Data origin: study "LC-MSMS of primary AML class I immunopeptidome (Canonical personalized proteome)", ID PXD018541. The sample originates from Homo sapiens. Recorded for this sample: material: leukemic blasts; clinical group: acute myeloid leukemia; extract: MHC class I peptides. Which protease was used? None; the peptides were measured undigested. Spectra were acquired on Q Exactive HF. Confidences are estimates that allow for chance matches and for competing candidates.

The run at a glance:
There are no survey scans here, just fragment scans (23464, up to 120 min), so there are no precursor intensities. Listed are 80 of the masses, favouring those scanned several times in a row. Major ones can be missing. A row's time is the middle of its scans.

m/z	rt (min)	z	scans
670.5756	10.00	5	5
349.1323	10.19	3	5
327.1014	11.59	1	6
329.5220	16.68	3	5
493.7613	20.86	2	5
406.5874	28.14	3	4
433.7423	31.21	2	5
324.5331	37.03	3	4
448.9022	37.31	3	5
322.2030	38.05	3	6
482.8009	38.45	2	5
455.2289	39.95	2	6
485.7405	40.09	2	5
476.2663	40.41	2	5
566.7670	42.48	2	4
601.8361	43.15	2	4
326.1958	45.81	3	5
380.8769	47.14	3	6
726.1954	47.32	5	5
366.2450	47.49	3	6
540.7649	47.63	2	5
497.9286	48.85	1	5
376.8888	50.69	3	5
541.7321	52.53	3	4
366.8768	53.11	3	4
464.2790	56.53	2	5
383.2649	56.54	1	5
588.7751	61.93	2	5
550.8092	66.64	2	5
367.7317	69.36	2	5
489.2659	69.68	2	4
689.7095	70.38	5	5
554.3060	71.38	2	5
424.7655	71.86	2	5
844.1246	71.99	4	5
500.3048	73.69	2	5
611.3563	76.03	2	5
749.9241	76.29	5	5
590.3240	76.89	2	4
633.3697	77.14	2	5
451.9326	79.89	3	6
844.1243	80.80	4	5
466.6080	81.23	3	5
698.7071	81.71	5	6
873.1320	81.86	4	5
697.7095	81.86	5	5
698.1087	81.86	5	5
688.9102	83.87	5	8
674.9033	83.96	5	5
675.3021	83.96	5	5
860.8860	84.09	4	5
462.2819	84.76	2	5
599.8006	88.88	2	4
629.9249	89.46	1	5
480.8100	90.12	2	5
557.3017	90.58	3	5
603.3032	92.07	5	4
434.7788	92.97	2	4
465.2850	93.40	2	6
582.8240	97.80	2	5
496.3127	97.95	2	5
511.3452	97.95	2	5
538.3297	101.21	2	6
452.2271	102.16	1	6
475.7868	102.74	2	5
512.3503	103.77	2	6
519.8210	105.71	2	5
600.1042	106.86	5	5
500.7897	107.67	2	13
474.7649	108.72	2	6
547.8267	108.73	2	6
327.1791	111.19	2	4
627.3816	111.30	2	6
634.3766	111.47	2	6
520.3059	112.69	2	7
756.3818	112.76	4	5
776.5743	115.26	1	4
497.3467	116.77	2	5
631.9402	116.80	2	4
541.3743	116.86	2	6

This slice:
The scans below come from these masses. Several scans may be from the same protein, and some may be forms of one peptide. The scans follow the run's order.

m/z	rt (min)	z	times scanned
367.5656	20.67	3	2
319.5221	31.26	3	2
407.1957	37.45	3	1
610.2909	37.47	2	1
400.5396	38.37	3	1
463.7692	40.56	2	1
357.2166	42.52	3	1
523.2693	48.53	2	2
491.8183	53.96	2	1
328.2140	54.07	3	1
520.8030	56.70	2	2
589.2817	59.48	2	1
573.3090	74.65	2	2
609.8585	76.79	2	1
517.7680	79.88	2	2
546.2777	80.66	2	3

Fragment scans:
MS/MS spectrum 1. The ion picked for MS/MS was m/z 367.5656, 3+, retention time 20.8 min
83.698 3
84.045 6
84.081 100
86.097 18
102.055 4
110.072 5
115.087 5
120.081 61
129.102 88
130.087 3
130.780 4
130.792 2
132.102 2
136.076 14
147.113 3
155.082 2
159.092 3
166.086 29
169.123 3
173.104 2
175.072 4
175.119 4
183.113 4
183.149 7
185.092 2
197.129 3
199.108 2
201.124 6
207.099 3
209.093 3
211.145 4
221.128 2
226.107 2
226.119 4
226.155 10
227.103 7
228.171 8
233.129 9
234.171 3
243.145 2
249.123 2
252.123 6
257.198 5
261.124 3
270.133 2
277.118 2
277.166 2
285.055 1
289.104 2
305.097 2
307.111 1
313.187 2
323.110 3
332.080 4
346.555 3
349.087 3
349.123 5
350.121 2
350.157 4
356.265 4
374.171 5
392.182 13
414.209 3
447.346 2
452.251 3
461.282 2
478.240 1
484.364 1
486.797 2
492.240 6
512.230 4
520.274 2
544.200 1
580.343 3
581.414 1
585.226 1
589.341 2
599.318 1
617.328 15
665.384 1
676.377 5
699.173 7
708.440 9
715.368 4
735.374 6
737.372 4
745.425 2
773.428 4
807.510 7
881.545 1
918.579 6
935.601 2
Proposed peptide: KVKKPKPEF (0.99)
Peak annotations: 84.05 immonium E-H2O, 84.08 immonium K-NH3, 102.06 immonium E, 120.08 immonium F, 166.09 y(1), 211.15 b(2)-NH3, 228.17 b(2), 234.17 b(4)-NH3 2+, 277.12 y(2)-H2O, 356.27 b(3), 374.17 y(3)-H2O, 392.18 y(3), 452.25 int(PKPE), 484.36 b(4), 486.80 y(8) 2+, 520.27 y(4), 581.41 b(5), 599.32 y(5)-H2O, 617.33 y(5), 745.43 y(6), 918.58 b(8)-NH3, 935.60 b(8)

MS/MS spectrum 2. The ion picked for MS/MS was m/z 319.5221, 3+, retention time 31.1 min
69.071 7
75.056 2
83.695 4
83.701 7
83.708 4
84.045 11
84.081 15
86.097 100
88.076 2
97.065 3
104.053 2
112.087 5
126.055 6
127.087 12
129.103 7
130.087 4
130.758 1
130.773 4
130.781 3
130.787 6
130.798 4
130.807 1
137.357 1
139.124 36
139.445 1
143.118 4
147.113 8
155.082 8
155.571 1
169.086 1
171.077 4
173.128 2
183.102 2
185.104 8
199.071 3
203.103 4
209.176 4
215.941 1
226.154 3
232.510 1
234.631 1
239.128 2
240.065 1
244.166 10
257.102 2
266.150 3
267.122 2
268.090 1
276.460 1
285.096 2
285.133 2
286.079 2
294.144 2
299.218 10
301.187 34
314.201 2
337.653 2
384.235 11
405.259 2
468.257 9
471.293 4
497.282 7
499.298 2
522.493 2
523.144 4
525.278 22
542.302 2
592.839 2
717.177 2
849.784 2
Proposed peptide: ESIRGIGPK (0.99)
Peak annotations: 84.05 immonium E-H2O, 84.08 immonium K-NH3, 86.10 immonium L/I, 112.09 immonium R-NH3, 127.09 int(GP-CO), 129.10 y(1)-H2O, 130.09 y(1)-NH3, 147.11 y(1), 155.08 int(GP), 199.07 b(2)-H2O, 226.15 y(2)-H2O, 234.63 b(4)-H2O 2+, 244.17 y(2), 301.19 y(3), 314.20 y(6) 2+, 384.24 int(RGIG), 468.26 b(4)-H2O, 471.29 y(5), 525.28 b(5)-H2O

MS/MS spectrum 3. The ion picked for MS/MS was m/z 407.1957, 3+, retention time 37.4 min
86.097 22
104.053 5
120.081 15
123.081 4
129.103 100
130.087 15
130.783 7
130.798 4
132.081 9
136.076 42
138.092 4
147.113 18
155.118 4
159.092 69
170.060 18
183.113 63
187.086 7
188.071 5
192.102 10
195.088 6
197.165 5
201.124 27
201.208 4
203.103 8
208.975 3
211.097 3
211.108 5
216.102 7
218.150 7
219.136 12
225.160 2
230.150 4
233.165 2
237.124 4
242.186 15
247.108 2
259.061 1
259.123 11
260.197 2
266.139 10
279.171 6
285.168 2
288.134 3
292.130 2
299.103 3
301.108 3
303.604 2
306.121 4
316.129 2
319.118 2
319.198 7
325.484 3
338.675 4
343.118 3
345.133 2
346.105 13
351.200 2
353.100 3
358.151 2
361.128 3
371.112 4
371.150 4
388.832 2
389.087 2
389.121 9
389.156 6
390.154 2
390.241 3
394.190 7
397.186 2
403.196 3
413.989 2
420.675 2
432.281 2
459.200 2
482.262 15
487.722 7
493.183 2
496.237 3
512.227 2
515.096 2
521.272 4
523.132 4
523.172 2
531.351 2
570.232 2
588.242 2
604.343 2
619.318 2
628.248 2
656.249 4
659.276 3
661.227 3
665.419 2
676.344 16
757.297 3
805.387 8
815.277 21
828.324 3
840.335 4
Proposed peptide: EVWEGHYTAK (0.99)
Peak annotations: 129.10 y(1)-H2O, 130.09 y(1)-NH3, 136.08 immonium Y, 147.11 y(1), 159.09 immonium W, 201.12 a(2), 211.11 b(2)-H2O, 218.15 y(2), 319.20 y(3), 338.68 y(6) 2+, 358.15 int(GHY), 394.19 y(7)-H2O 2+, 397.19 b(3)-H2O, 403.20 y(7) 2+, 459.20 int(GHYT), 482.26 y(4), 487.72 y(8)-NH3 2+, 496.24 y(8) 2+, 619.32 y(5), 676.34 y(6), 805.39 y(7)

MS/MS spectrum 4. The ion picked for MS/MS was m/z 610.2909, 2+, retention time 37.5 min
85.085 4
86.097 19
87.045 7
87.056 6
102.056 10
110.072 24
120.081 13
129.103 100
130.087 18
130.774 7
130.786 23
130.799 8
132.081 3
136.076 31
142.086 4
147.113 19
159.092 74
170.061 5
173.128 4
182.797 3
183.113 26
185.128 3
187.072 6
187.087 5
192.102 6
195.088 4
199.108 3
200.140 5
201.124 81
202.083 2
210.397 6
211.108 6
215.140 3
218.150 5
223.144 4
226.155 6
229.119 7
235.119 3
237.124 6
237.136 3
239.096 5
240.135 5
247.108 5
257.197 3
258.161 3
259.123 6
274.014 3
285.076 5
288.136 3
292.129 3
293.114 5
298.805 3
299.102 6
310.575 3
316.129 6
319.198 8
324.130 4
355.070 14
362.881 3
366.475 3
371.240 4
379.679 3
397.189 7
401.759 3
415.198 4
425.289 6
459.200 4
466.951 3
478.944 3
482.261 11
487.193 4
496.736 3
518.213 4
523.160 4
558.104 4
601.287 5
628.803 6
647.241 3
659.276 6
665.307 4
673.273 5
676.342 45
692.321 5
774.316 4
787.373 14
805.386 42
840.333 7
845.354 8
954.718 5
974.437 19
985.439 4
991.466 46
Same neutral mass as scan 3, at another charge and at about the same time. The peaks in common include scan 3's y(1), y(2), y(3), y(4), y(6) and y(7).
Proposed peptide: EVWEGHYTAK (0.99)
Peak annotations: 102.06 a(1), 110.07 immonium H, 129.10 y(1)-H2O, 130.09 y(1)-NH3, 136.08 immonium Y, 147.11 y(1), 159.09 immonium W, 187.07 int(EG), 195.09 int(GH), 200.14 y(2)-H2O, 201.12 a(2), 211.11 b(2)-H2O, 218.15 y(2), 229.12 b(2), 288.14 int(WE-CO), 316.13 int(WE), 319.20 y(3), 324.13 int(EGH), 397.19 b(3)-H2O, 415.20 b(3), 459.20 int(GHYT), 482.26 y(4), 487.19 int(EGHY), 601.29 precursor-H2O 2+, 676.34 y(6), 787.37 y(7)-H2O, 805.39 y(7), 974.44 y(8)-NH3, 991.47 y(8)

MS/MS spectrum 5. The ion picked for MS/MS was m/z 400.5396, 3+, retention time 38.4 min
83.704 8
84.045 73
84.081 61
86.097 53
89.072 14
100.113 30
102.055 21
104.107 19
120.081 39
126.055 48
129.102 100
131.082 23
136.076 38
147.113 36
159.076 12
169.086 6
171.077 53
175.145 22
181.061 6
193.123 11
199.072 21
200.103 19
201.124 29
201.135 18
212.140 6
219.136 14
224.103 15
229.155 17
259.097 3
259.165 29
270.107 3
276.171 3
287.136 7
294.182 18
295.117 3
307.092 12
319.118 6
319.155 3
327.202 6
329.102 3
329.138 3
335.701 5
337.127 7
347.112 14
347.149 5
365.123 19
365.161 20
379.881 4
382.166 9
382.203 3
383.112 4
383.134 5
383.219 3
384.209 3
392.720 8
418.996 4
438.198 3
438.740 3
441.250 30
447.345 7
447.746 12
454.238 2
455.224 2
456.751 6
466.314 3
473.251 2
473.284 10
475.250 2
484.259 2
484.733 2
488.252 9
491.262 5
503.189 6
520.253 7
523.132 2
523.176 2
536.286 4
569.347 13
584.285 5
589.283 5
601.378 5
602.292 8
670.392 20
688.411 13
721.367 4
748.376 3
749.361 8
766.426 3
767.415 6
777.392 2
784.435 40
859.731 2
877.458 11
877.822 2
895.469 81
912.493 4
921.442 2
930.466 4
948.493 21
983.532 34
Proposed peptide: ESAQNTKFFK (0.99)
Peak annotations: 84.05 immonium E-H2O, 84.08 immonium K-NH3, 102.06 a(1), 120.08 immonium F, 129.10 y(1)-H2O, 147.11 y(1), 199.07 b(2)-H2O, 270.11 b(3)-H2O, 276.17 y(2)-H2O, 287.14 int(SAQ), 294.18 y(2), 335.70 y(5) 2+, 384.21 y(6)-NH3 2+, 392.72 y(6) 2+, 441.25 y(3), 447.75 y(7)-H2O 2+, 456.75 y(7) 2+, 491.26 int(NTKF), 569.35 y(4), 670.39 y(5), 766.43 y(6)-H2O, 767.42 y(6)-NH3, 784.44 y(6), 895.47 y(7)-NH3, 912.49 y(7), 983.53 y(8)

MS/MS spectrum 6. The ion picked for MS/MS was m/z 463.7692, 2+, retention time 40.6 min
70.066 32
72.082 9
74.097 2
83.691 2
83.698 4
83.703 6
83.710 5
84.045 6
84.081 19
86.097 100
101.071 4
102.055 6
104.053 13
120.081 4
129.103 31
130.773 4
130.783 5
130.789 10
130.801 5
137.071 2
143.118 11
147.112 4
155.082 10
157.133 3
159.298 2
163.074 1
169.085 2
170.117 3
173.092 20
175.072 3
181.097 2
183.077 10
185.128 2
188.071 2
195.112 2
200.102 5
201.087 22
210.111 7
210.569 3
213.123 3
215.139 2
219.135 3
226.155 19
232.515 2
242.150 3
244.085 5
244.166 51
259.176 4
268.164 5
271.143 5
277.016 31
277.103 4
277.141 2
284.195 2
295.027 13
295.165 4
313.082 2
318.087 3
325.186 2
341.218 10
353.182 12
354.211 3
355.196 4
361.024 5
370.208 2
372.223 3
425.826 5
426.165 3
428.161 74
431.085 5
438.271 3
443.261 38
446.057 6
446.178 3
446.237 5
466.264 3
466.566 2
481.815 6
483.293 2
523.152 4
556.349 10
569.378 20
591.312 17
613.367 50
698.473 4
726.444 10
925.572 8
Proposed peptide: EALGIAQPK (0.99)
Peak annotations: 70.07 immonium P, 84.05 immonium E-H2O, 84.08 immonium K-NH3, 86.10 immonium L/I, 101.07 immonium Q, 102.06 a(1), 129.10 y(1)-H2O, 147.11 y(1), 157.13 int(AL-CO), 173.09 a(2), 183.08 b(2)-H2O, 185.13 int(AL), 200.10 int(AQ), 201.09 b(2), 226.16 y(2)-H2O, 242.15 int(ALG), 244.17 y(2), 284.20 int(LGI), 353.18 b(4)-H2O, 354.21 y(3)-H2O, 355.20 y(3)-NH3, 370.21 int(GIAQ), 372.22 y(3), 443.26 y(4), 466.26 b(5)-H2O, 556.35 y(5), 613.37 y(6), 726.44 y(7)

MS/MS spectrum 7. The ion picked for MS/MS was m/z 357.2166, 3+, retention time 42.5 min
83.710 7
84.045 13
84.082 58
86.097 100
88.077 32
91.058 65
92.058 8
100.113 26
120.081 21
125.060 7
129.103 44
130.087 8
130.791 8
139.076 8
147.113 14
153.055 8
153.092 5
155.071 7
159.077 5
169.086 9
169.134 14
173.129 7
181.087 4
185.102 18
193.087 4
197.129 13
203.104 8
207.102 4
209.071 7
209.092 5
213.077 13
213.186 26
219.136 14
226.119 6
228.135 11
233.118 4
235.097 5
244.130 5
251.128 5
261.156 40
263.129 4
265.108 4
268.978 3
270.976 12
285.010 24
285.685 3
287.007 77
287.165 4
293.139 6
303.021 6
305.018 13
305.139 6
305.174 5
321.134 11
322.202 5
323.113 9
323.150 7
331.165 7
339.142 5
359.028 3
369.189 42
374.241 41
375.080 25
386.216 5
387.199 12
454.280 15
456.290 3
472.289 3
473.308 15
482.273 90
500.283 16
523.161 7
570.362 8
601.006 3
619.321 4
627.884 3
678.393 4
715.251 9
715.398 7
Proposed peptide: ETRIPVINK (0.99)
Peak annotations: 84.05 immonium E-H2O, 84.08 immonium K-NH3, 86.10 immonium L/I, 129.10 y(1)-H2O, 130.09 y(1)-NH3, 147.11 y(1), 203.10 a(2), 244.13 y(2)-NH3, 261.16 y(2), 285.69 y(5) 2+, 369.19 b(3)-H2O, 374.24 y(3), 387.20 b(3), 472.29 a(4), 473.31 y(4), 482.27 b(4)-H2O, 500.28 b(4), 570.36 y(5), 678.39 b(6)-H2O

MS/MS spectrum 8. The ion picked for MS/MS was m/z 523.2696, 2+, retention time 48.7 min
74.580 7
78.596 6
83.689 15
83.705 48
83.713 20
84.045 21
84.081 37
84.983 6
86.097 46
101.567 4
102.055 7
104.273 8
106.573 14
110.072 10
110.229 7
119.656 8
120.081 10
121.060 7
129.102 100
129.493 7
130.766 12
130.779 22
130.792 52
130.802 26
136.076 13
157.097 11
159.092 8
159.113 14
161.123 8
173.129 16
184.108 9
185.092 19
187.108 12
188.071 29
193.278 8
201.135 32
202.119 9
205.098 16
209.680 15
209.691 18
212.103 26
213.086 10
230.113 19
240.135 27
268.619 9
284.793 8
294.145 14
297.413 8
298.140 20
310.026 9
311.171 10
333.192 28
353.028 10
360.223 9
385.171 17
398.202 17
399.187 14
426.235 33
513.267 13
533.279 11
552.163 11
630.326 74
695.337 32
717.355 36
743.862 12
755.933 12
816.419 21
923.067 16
Proposed peptide: QTVSPAEKW (0.99)
Peak annotations: 84.05 immonium E-H2O, 84.08 immonium K-NH3, 102.06 immonium E, 159.09 immonium W, 202.12 a(2), 205.10 y(1), 212.10 b(2)-H2O, 213.09 b(2)-NH3, 230.11 b(2), 298.14 int(PAE), 311.17 b(3)-H2O, 333.19 y(2), 385.17 int(SPAE), 398.20 b(4)-H2O, 399.19 b(4)-NH3, 426.24 int(PAEK), 513.27 b(5), 533.28 y(4), 630.33 y(5), 695.34 b(7)-H2O, 717.36 y(6), 816.42 y(7)

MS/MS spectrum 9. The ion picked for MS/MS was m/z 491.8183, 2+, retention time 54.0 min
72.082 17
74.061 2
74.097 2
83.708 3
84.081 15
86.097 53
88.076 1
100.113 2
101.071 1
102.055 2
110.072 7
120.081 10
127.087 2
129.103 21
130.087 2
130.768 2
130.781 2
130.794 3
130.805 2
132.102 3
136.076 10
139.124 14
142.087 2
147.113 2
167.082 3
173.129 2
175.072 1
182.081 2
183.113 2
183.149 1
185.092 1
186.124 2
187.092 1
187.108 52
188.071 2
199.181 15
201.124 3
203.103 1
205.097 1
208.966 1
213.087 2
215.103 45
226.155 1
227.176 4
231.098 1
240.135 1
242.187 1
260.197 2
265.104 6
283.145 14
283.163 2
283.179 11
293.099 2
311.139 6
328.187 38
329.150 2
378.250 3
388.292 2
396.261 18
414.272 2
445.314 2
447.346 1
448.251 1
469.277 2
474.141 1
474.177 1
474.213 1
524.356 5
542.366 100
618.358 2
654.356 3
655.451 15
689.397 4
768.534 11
Proposed peptide: DVLIPGKLK (0.99)
Peak annotations: 72.08 immonium V, 84.08 immonium K-NH3, 86.10 immonium L/I, 129.10 y(1)-H2O, 130.09 y(1)-NH3, 147.11 y(1), 186.12 int(GK), 187.11 a(2), 199.18 int(LI-CO), 215.10 b(2), 227.18 int(LI), 242.19 y(2)-H2O, 260.20 y(2), 283.18 int(PGK), 328.19 b(3), 388.29 y(3), 396.26 int(IPGK), 445.31 y(4), 542.37 y(5), 655.45 y(6), 768.53 y(7)

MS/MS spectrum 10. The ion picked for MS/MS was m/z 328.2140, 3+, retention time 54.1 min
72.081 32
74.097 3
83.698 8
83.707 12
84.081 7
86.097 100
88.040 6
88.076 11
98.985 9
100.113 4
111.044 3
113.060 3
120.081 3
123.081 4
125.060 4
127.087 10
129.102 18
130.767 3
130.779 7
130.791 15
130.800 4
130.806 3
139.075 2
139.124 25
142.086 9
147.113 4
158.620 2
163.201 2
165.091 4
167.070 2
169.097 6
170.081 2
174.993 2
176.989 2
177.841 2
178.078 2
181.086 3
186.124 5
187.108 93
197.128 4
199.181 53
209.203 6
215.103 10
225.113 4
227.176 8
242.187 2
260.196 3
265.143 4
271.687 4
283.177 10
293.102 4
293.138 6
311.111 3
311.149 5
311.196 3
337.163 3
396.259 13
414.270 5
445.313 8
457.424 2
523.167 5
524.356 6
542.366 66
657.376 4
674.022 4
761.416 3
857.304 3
Same neutral mass as scan 9, in a different charge state and at about the same time. Shared peaks include that scan's b(2), y(1), y(2), y(4) and y(5).
Proposed peptide: DVLIPGKLK (0.98)
Peak annotations: 72.08 immonium V, 84.08 immonium K-NH3, 86.10 immonium L/I, 88.04 a(1), 129.10 y(1)-H2O, 147.11 y(1), 186.12 int(GK), 187.11 a(2), 199.18 int(LI-CO), 215.10 b(2), 227.18 int(LI), 242.19 y(2)-H2O, 260.20 y(2), 271.69 y(5) 2+, 283.18 int(PGK), 396.26 int(IPGK), 445.31 y(4), 542.37 y(5)

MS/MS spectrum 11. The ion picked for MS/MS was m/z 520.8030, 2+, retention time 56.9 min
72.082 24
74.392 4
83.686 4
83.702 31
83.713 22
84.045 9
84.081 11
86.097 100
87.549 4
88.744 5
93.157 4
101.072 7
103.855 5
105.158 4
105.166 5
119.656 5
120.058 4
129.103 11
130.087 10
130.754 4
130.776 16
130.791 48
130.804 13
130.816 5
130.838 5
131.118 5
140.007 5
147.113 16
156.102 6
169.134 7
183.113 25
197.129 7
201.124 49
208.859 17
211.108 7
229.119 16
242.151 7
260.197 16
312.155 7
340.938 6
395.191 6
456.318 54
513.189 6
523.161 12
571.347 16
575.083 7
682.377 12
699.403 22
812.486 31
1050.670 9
Proposed peptide: EVLQDPVLK (0.99)
Peak annotations: 72.08 immonium V, 84.05 immonium E-H2O, 84.08 immonium K-NH3, 86.10 immonium L/I, 101.07 immonium Q, 129.10 y(1)-H2O, 130.09 y(1)-NH3, 147.11 y(1), 169.13 int(PV-CO), 197.13 int(PV), 201.12 a(2), 211.11 b(2)-H2O, 229.12 b(2), 242.15 int(LQ), 260.20 y(2), 312.16 int(DPV), 456.32 y(4), 571.35 y(5), 682.38 y(6)-NH3, 699.40 y(6), 812.49 y(7)

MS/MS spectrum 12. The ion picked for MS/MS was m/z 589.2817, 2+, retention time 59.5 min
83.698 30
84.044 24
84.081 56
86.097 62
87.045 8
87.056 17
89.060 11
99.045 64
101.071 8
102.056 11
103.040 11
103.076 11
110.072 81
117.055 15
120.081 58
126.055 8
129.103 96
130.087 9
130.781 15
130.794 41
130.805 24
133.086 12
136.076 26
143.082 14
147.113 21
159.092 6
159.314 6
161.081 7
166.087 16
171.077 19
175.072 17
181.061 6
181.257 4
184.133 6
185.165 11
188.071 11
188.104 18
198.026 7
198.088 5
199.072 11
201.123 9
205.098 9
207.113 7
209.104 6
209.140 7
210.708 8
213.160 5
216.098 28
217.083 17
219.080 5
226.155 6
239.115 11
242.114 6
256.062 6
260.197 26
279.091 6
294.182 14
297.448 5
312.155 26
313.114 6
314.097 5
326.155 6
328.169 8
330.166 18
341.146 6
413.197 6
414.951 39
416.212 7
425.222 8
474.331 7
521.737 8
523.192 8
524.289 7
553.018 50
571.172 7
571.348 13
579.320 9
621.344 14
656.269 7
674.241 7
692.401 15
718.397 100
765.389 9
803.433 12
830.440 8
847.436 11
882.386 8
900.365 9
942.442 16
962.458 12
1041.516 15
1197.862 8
Proposed peptide: NTDEPPMVFK (0.99)
Peak annotations: 84.04 immonium E-H2O, 84.08 immonium K-NH3, 87.06 a(1), 102.06 immonium E, 120.08 immonium F, 129.10 y(1)-H2O, 130.09 y(1)-NH3, 147.11 y(1), 188.10 a(2), 198.09 b(2)-H2O, 199.07 b(2)-NH3, 216.10 b(2), 294.18 y(2), 313.11 b(3)-H2O, 314.10 b(3)-NH3, 326.16 int(PPM), 328.17 int(PMV), 425.22 int(PPMV), 524.29 y(4), 621.34 y(5), 718.40 y(6), 847.44 y(7), 962.46 y(8)

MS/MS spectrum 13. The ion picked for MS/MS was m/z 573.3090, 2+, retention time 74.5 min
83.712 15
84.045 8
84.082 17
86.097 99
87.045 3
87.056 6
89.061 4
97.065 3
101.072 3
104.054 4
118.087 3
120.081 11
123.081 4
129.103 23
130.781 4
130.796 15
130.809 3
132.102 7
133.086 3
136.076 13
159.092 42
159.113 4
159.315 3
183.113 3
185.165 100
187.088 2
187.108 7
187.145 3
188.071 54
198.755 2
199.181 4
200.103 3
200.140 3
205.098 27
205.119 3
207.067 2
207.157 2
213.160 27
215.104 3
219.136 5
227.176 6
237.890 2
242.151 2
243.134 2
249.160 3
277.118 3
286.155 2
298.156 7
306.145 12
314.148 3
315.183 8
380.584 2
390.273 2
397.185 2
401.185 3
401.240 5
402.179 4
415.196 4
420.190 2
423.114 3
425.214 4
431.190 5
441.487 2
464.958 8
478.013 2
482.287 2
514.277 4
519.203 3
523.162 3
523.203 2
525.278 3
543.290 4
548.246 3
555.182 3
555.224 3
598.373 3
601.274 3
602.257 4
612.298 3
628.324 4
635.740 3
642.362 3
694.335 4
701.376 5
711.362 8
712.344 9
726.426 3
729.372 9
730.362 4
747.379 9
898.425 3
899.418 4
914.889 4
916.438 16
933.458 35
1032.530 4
Proposed peptide: LVWKAQNTW (0.99)
Peak annotations: 84.05 immonium Q-NH3, 84.08 immonium K-NH3, 86.10 immonium L/I, 87.06 immonium N, 101.07 immonium Q, 159.09 immonium W, 185.17 a(2), 187.09 y(1)-H2O, 200.10 int(AQ), 200.14 int(KA), 205.10 y(1), 213.16 b(2), 286.16 int(VW), 306.15 y(2), 314.15 int(AQN), 315.18 int(WK), 402.18 y(3)-H2O, 415.20 int(AQNT), 420.19 y(3), 514.28 int(WKAQ), 548.25 y(4), 598.37 b(5), 601.27 y(5)-H2O, 602.26 y(5)-NH3, 726.43 b(6), 729.37 y(6)-H2O, 747.38 y(6), 916.44 y(7)-NH3, 933.46 y(7), 1032.53 y(8)

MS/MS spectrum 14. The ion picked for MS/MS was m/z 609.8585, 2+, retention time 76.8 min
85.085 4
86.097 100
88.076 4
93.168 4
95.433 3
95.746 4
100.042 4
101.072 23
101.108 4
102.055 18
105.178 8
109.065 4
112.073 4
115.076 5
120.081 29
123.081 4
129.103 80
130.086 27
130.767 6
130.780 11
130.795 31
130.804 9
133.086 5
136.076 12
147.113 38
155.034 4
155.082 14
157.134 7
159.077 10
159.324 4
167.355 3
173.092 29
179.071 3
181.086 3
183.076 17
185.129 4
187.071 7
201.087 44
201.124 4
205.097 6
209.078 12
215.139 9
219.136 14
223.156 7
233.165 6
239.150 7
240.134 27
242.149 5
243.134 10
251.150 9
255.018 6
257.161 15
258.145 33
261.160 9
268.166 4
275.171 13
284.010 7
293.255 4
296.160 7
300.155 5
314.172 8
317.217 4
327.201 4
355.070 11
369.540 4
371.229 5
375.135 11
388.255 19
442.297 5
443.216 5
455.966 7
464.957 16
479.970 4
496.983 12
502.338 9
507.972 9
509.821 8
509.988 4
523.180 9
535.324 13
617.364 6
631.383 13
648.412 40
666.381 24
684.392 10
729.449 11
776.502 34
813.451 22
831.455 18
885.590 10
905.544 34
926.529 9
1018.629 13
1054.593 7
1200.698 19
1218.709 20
Proposed peptide: EALEKLFLQK (0.99)
Peak annotations: 86.10 immonium L/I, 101.07 immonium Q, 101.11 immonium K, 102.06 a(1), 120.08 immonium F, 129.10 y(1)-H2O, 130.09 y(1)-NH3, 147.11 y(1), 157.13 int(AL-CO), 173.09 a(2), 183.08 b(2)-H2O, 185.13 int(AL), 201.09 b(2), 215.14 int(LE-CO), 233.17 int(LF-CO), 242.15 int(LQ), 243.13 int(LE), 257.16 y(2)-H2O, 258.15 y(2)-NH3, 261.16 int(LF), 275.17 y(2), 296.16 b(3)-H2O, 314.17 b(3), 371.23 y(3)-NH3, 388.26 y(3), 443.22 b(4), 502.34 int(KLFL), 509.82 y(8) 2+, 535.32 y(4), 631.38 y(5)-NH3, 648.41 y(5), 666.38 b(6)-H2O, 684.39 b(6), 776.50 y(6), 813.45 b(7)-H2O, 831.46 b(7), 905.54 y(7), 926.53 b(8)-H2O, 1018.63 y(8), 1054.59 b(9)-H2O, 1218.71 precursor

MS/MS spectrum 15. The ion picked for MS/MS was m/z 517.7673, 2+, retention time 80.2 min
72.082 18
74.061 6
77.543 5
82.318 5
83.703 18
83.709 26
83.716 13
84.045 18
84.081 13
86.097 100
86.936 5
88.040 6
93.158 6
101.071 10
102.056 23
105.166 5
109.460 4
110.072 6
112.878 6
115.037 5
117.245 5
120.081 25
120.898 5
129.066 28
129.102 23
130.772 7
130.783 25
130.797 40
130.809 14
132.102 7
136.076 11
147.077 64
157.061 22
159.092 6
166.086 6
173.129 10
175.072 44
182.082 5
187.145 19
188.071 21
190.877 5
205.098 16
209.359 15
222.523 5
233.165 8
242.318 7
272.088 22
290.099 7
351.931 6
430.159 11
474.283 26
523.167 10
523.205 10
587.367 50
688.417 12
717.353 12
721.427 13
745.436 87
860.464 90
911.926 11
Proposed peptide: SSDGTIRLW (0.99)
Peak annotations: 74.06 immonium T, 86.10 immonium L/I, 88.04 immonium D, 147.08 a(2), 157.06 b(2)-H2O, 159.09 immonium W, 175.07 b(2), 205.10 y(1), 272.09 b(3)-H2O, 290.10 b(3), 430.16 b(5)-H2O, 474.28 y(3), 587.37 y(4), 688.42 y(5), 717.35 b(7), 745.44 y(6), 860.46 y(7)

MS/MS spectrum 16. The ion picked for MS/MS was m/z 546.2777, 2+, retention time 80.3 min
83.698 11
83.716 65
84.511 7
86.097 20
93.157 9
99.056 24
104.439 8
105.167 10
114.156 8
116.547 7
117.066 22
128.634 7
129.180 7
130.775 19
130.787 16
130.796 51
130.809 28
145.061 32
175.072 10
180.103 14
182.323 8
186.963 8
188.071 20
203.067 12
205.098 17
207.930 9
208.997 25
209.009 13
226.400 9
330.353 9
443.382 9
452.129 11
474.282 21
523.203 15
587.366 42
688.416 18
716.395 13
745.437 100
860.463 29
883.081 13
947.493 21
Against scan 15, the neutral mass is about 57.02 Da heavier. Recurring here: that scan's y(1), y(3), y(4), y(5), y(6) and y(7).
Proposed peptide: GSSDGTIRLW (0.99)
Peak annotations: 86.10 immonium L/I, 117.07 a(2), 145.06 b(2), 175.07 int(SS), 203.07 int(SD), 205.10 y(1), 474.28 y(3), 587.37 y(4), 688.42 y(5), 745.44 y(6), 860.46 y(7), 947.49 y(8)

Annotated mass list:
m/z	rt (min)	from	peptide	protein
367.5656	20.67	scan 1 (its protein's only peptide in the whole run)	KVKKPKPEF	DNAJC1 (rests on one peptide)
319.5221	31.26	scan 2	ESIRGIGPK	FEN1
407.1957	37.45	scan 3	EVWEGHYTAK	PDIK1L (or a close relative)
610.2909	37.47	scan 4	EVWEGHYTAK	PDIK1L (or a close relative)
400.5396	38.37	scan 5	ESAQNTKFFK	MFAP1
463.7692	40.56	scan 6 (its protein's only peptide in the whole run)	EALGIAQPK	PSMC5 (rests on one peptide)
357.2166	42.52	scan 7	ETRIPVINK	CHD8
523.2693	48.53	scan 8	QTVSPAEKW	FSCN1
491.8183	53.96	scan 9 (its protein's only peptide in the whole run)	DVLIPGKLK	ERP44 (rests on one peptide)
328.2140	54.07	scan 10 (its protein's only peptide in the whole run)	DVLIPGKLK	ERP44 (rests on one peptide)
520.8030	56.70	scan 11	EVLQDPVLK	DHRS1
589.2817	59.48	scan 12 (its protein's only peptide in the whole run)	NTDEPPMVFK	USP14 (rests on one peptide)
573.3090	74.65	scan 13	LVWKAQNTW	LMNA
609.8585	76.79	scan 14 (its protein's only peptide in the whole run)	EALEKLFLQK	BRD4 (rests on one peptide)
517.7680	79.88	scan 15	SSDGTIRLW	WDR48
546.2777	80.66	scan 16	GSSDGTIRLW	WDR48

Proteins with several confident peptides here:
- Scans 15 and 16: 2 peptides of WD repeat-containing protein 48 (WDR48, Q8TAF3). These scans cover residues 228-237 of its 677 residues.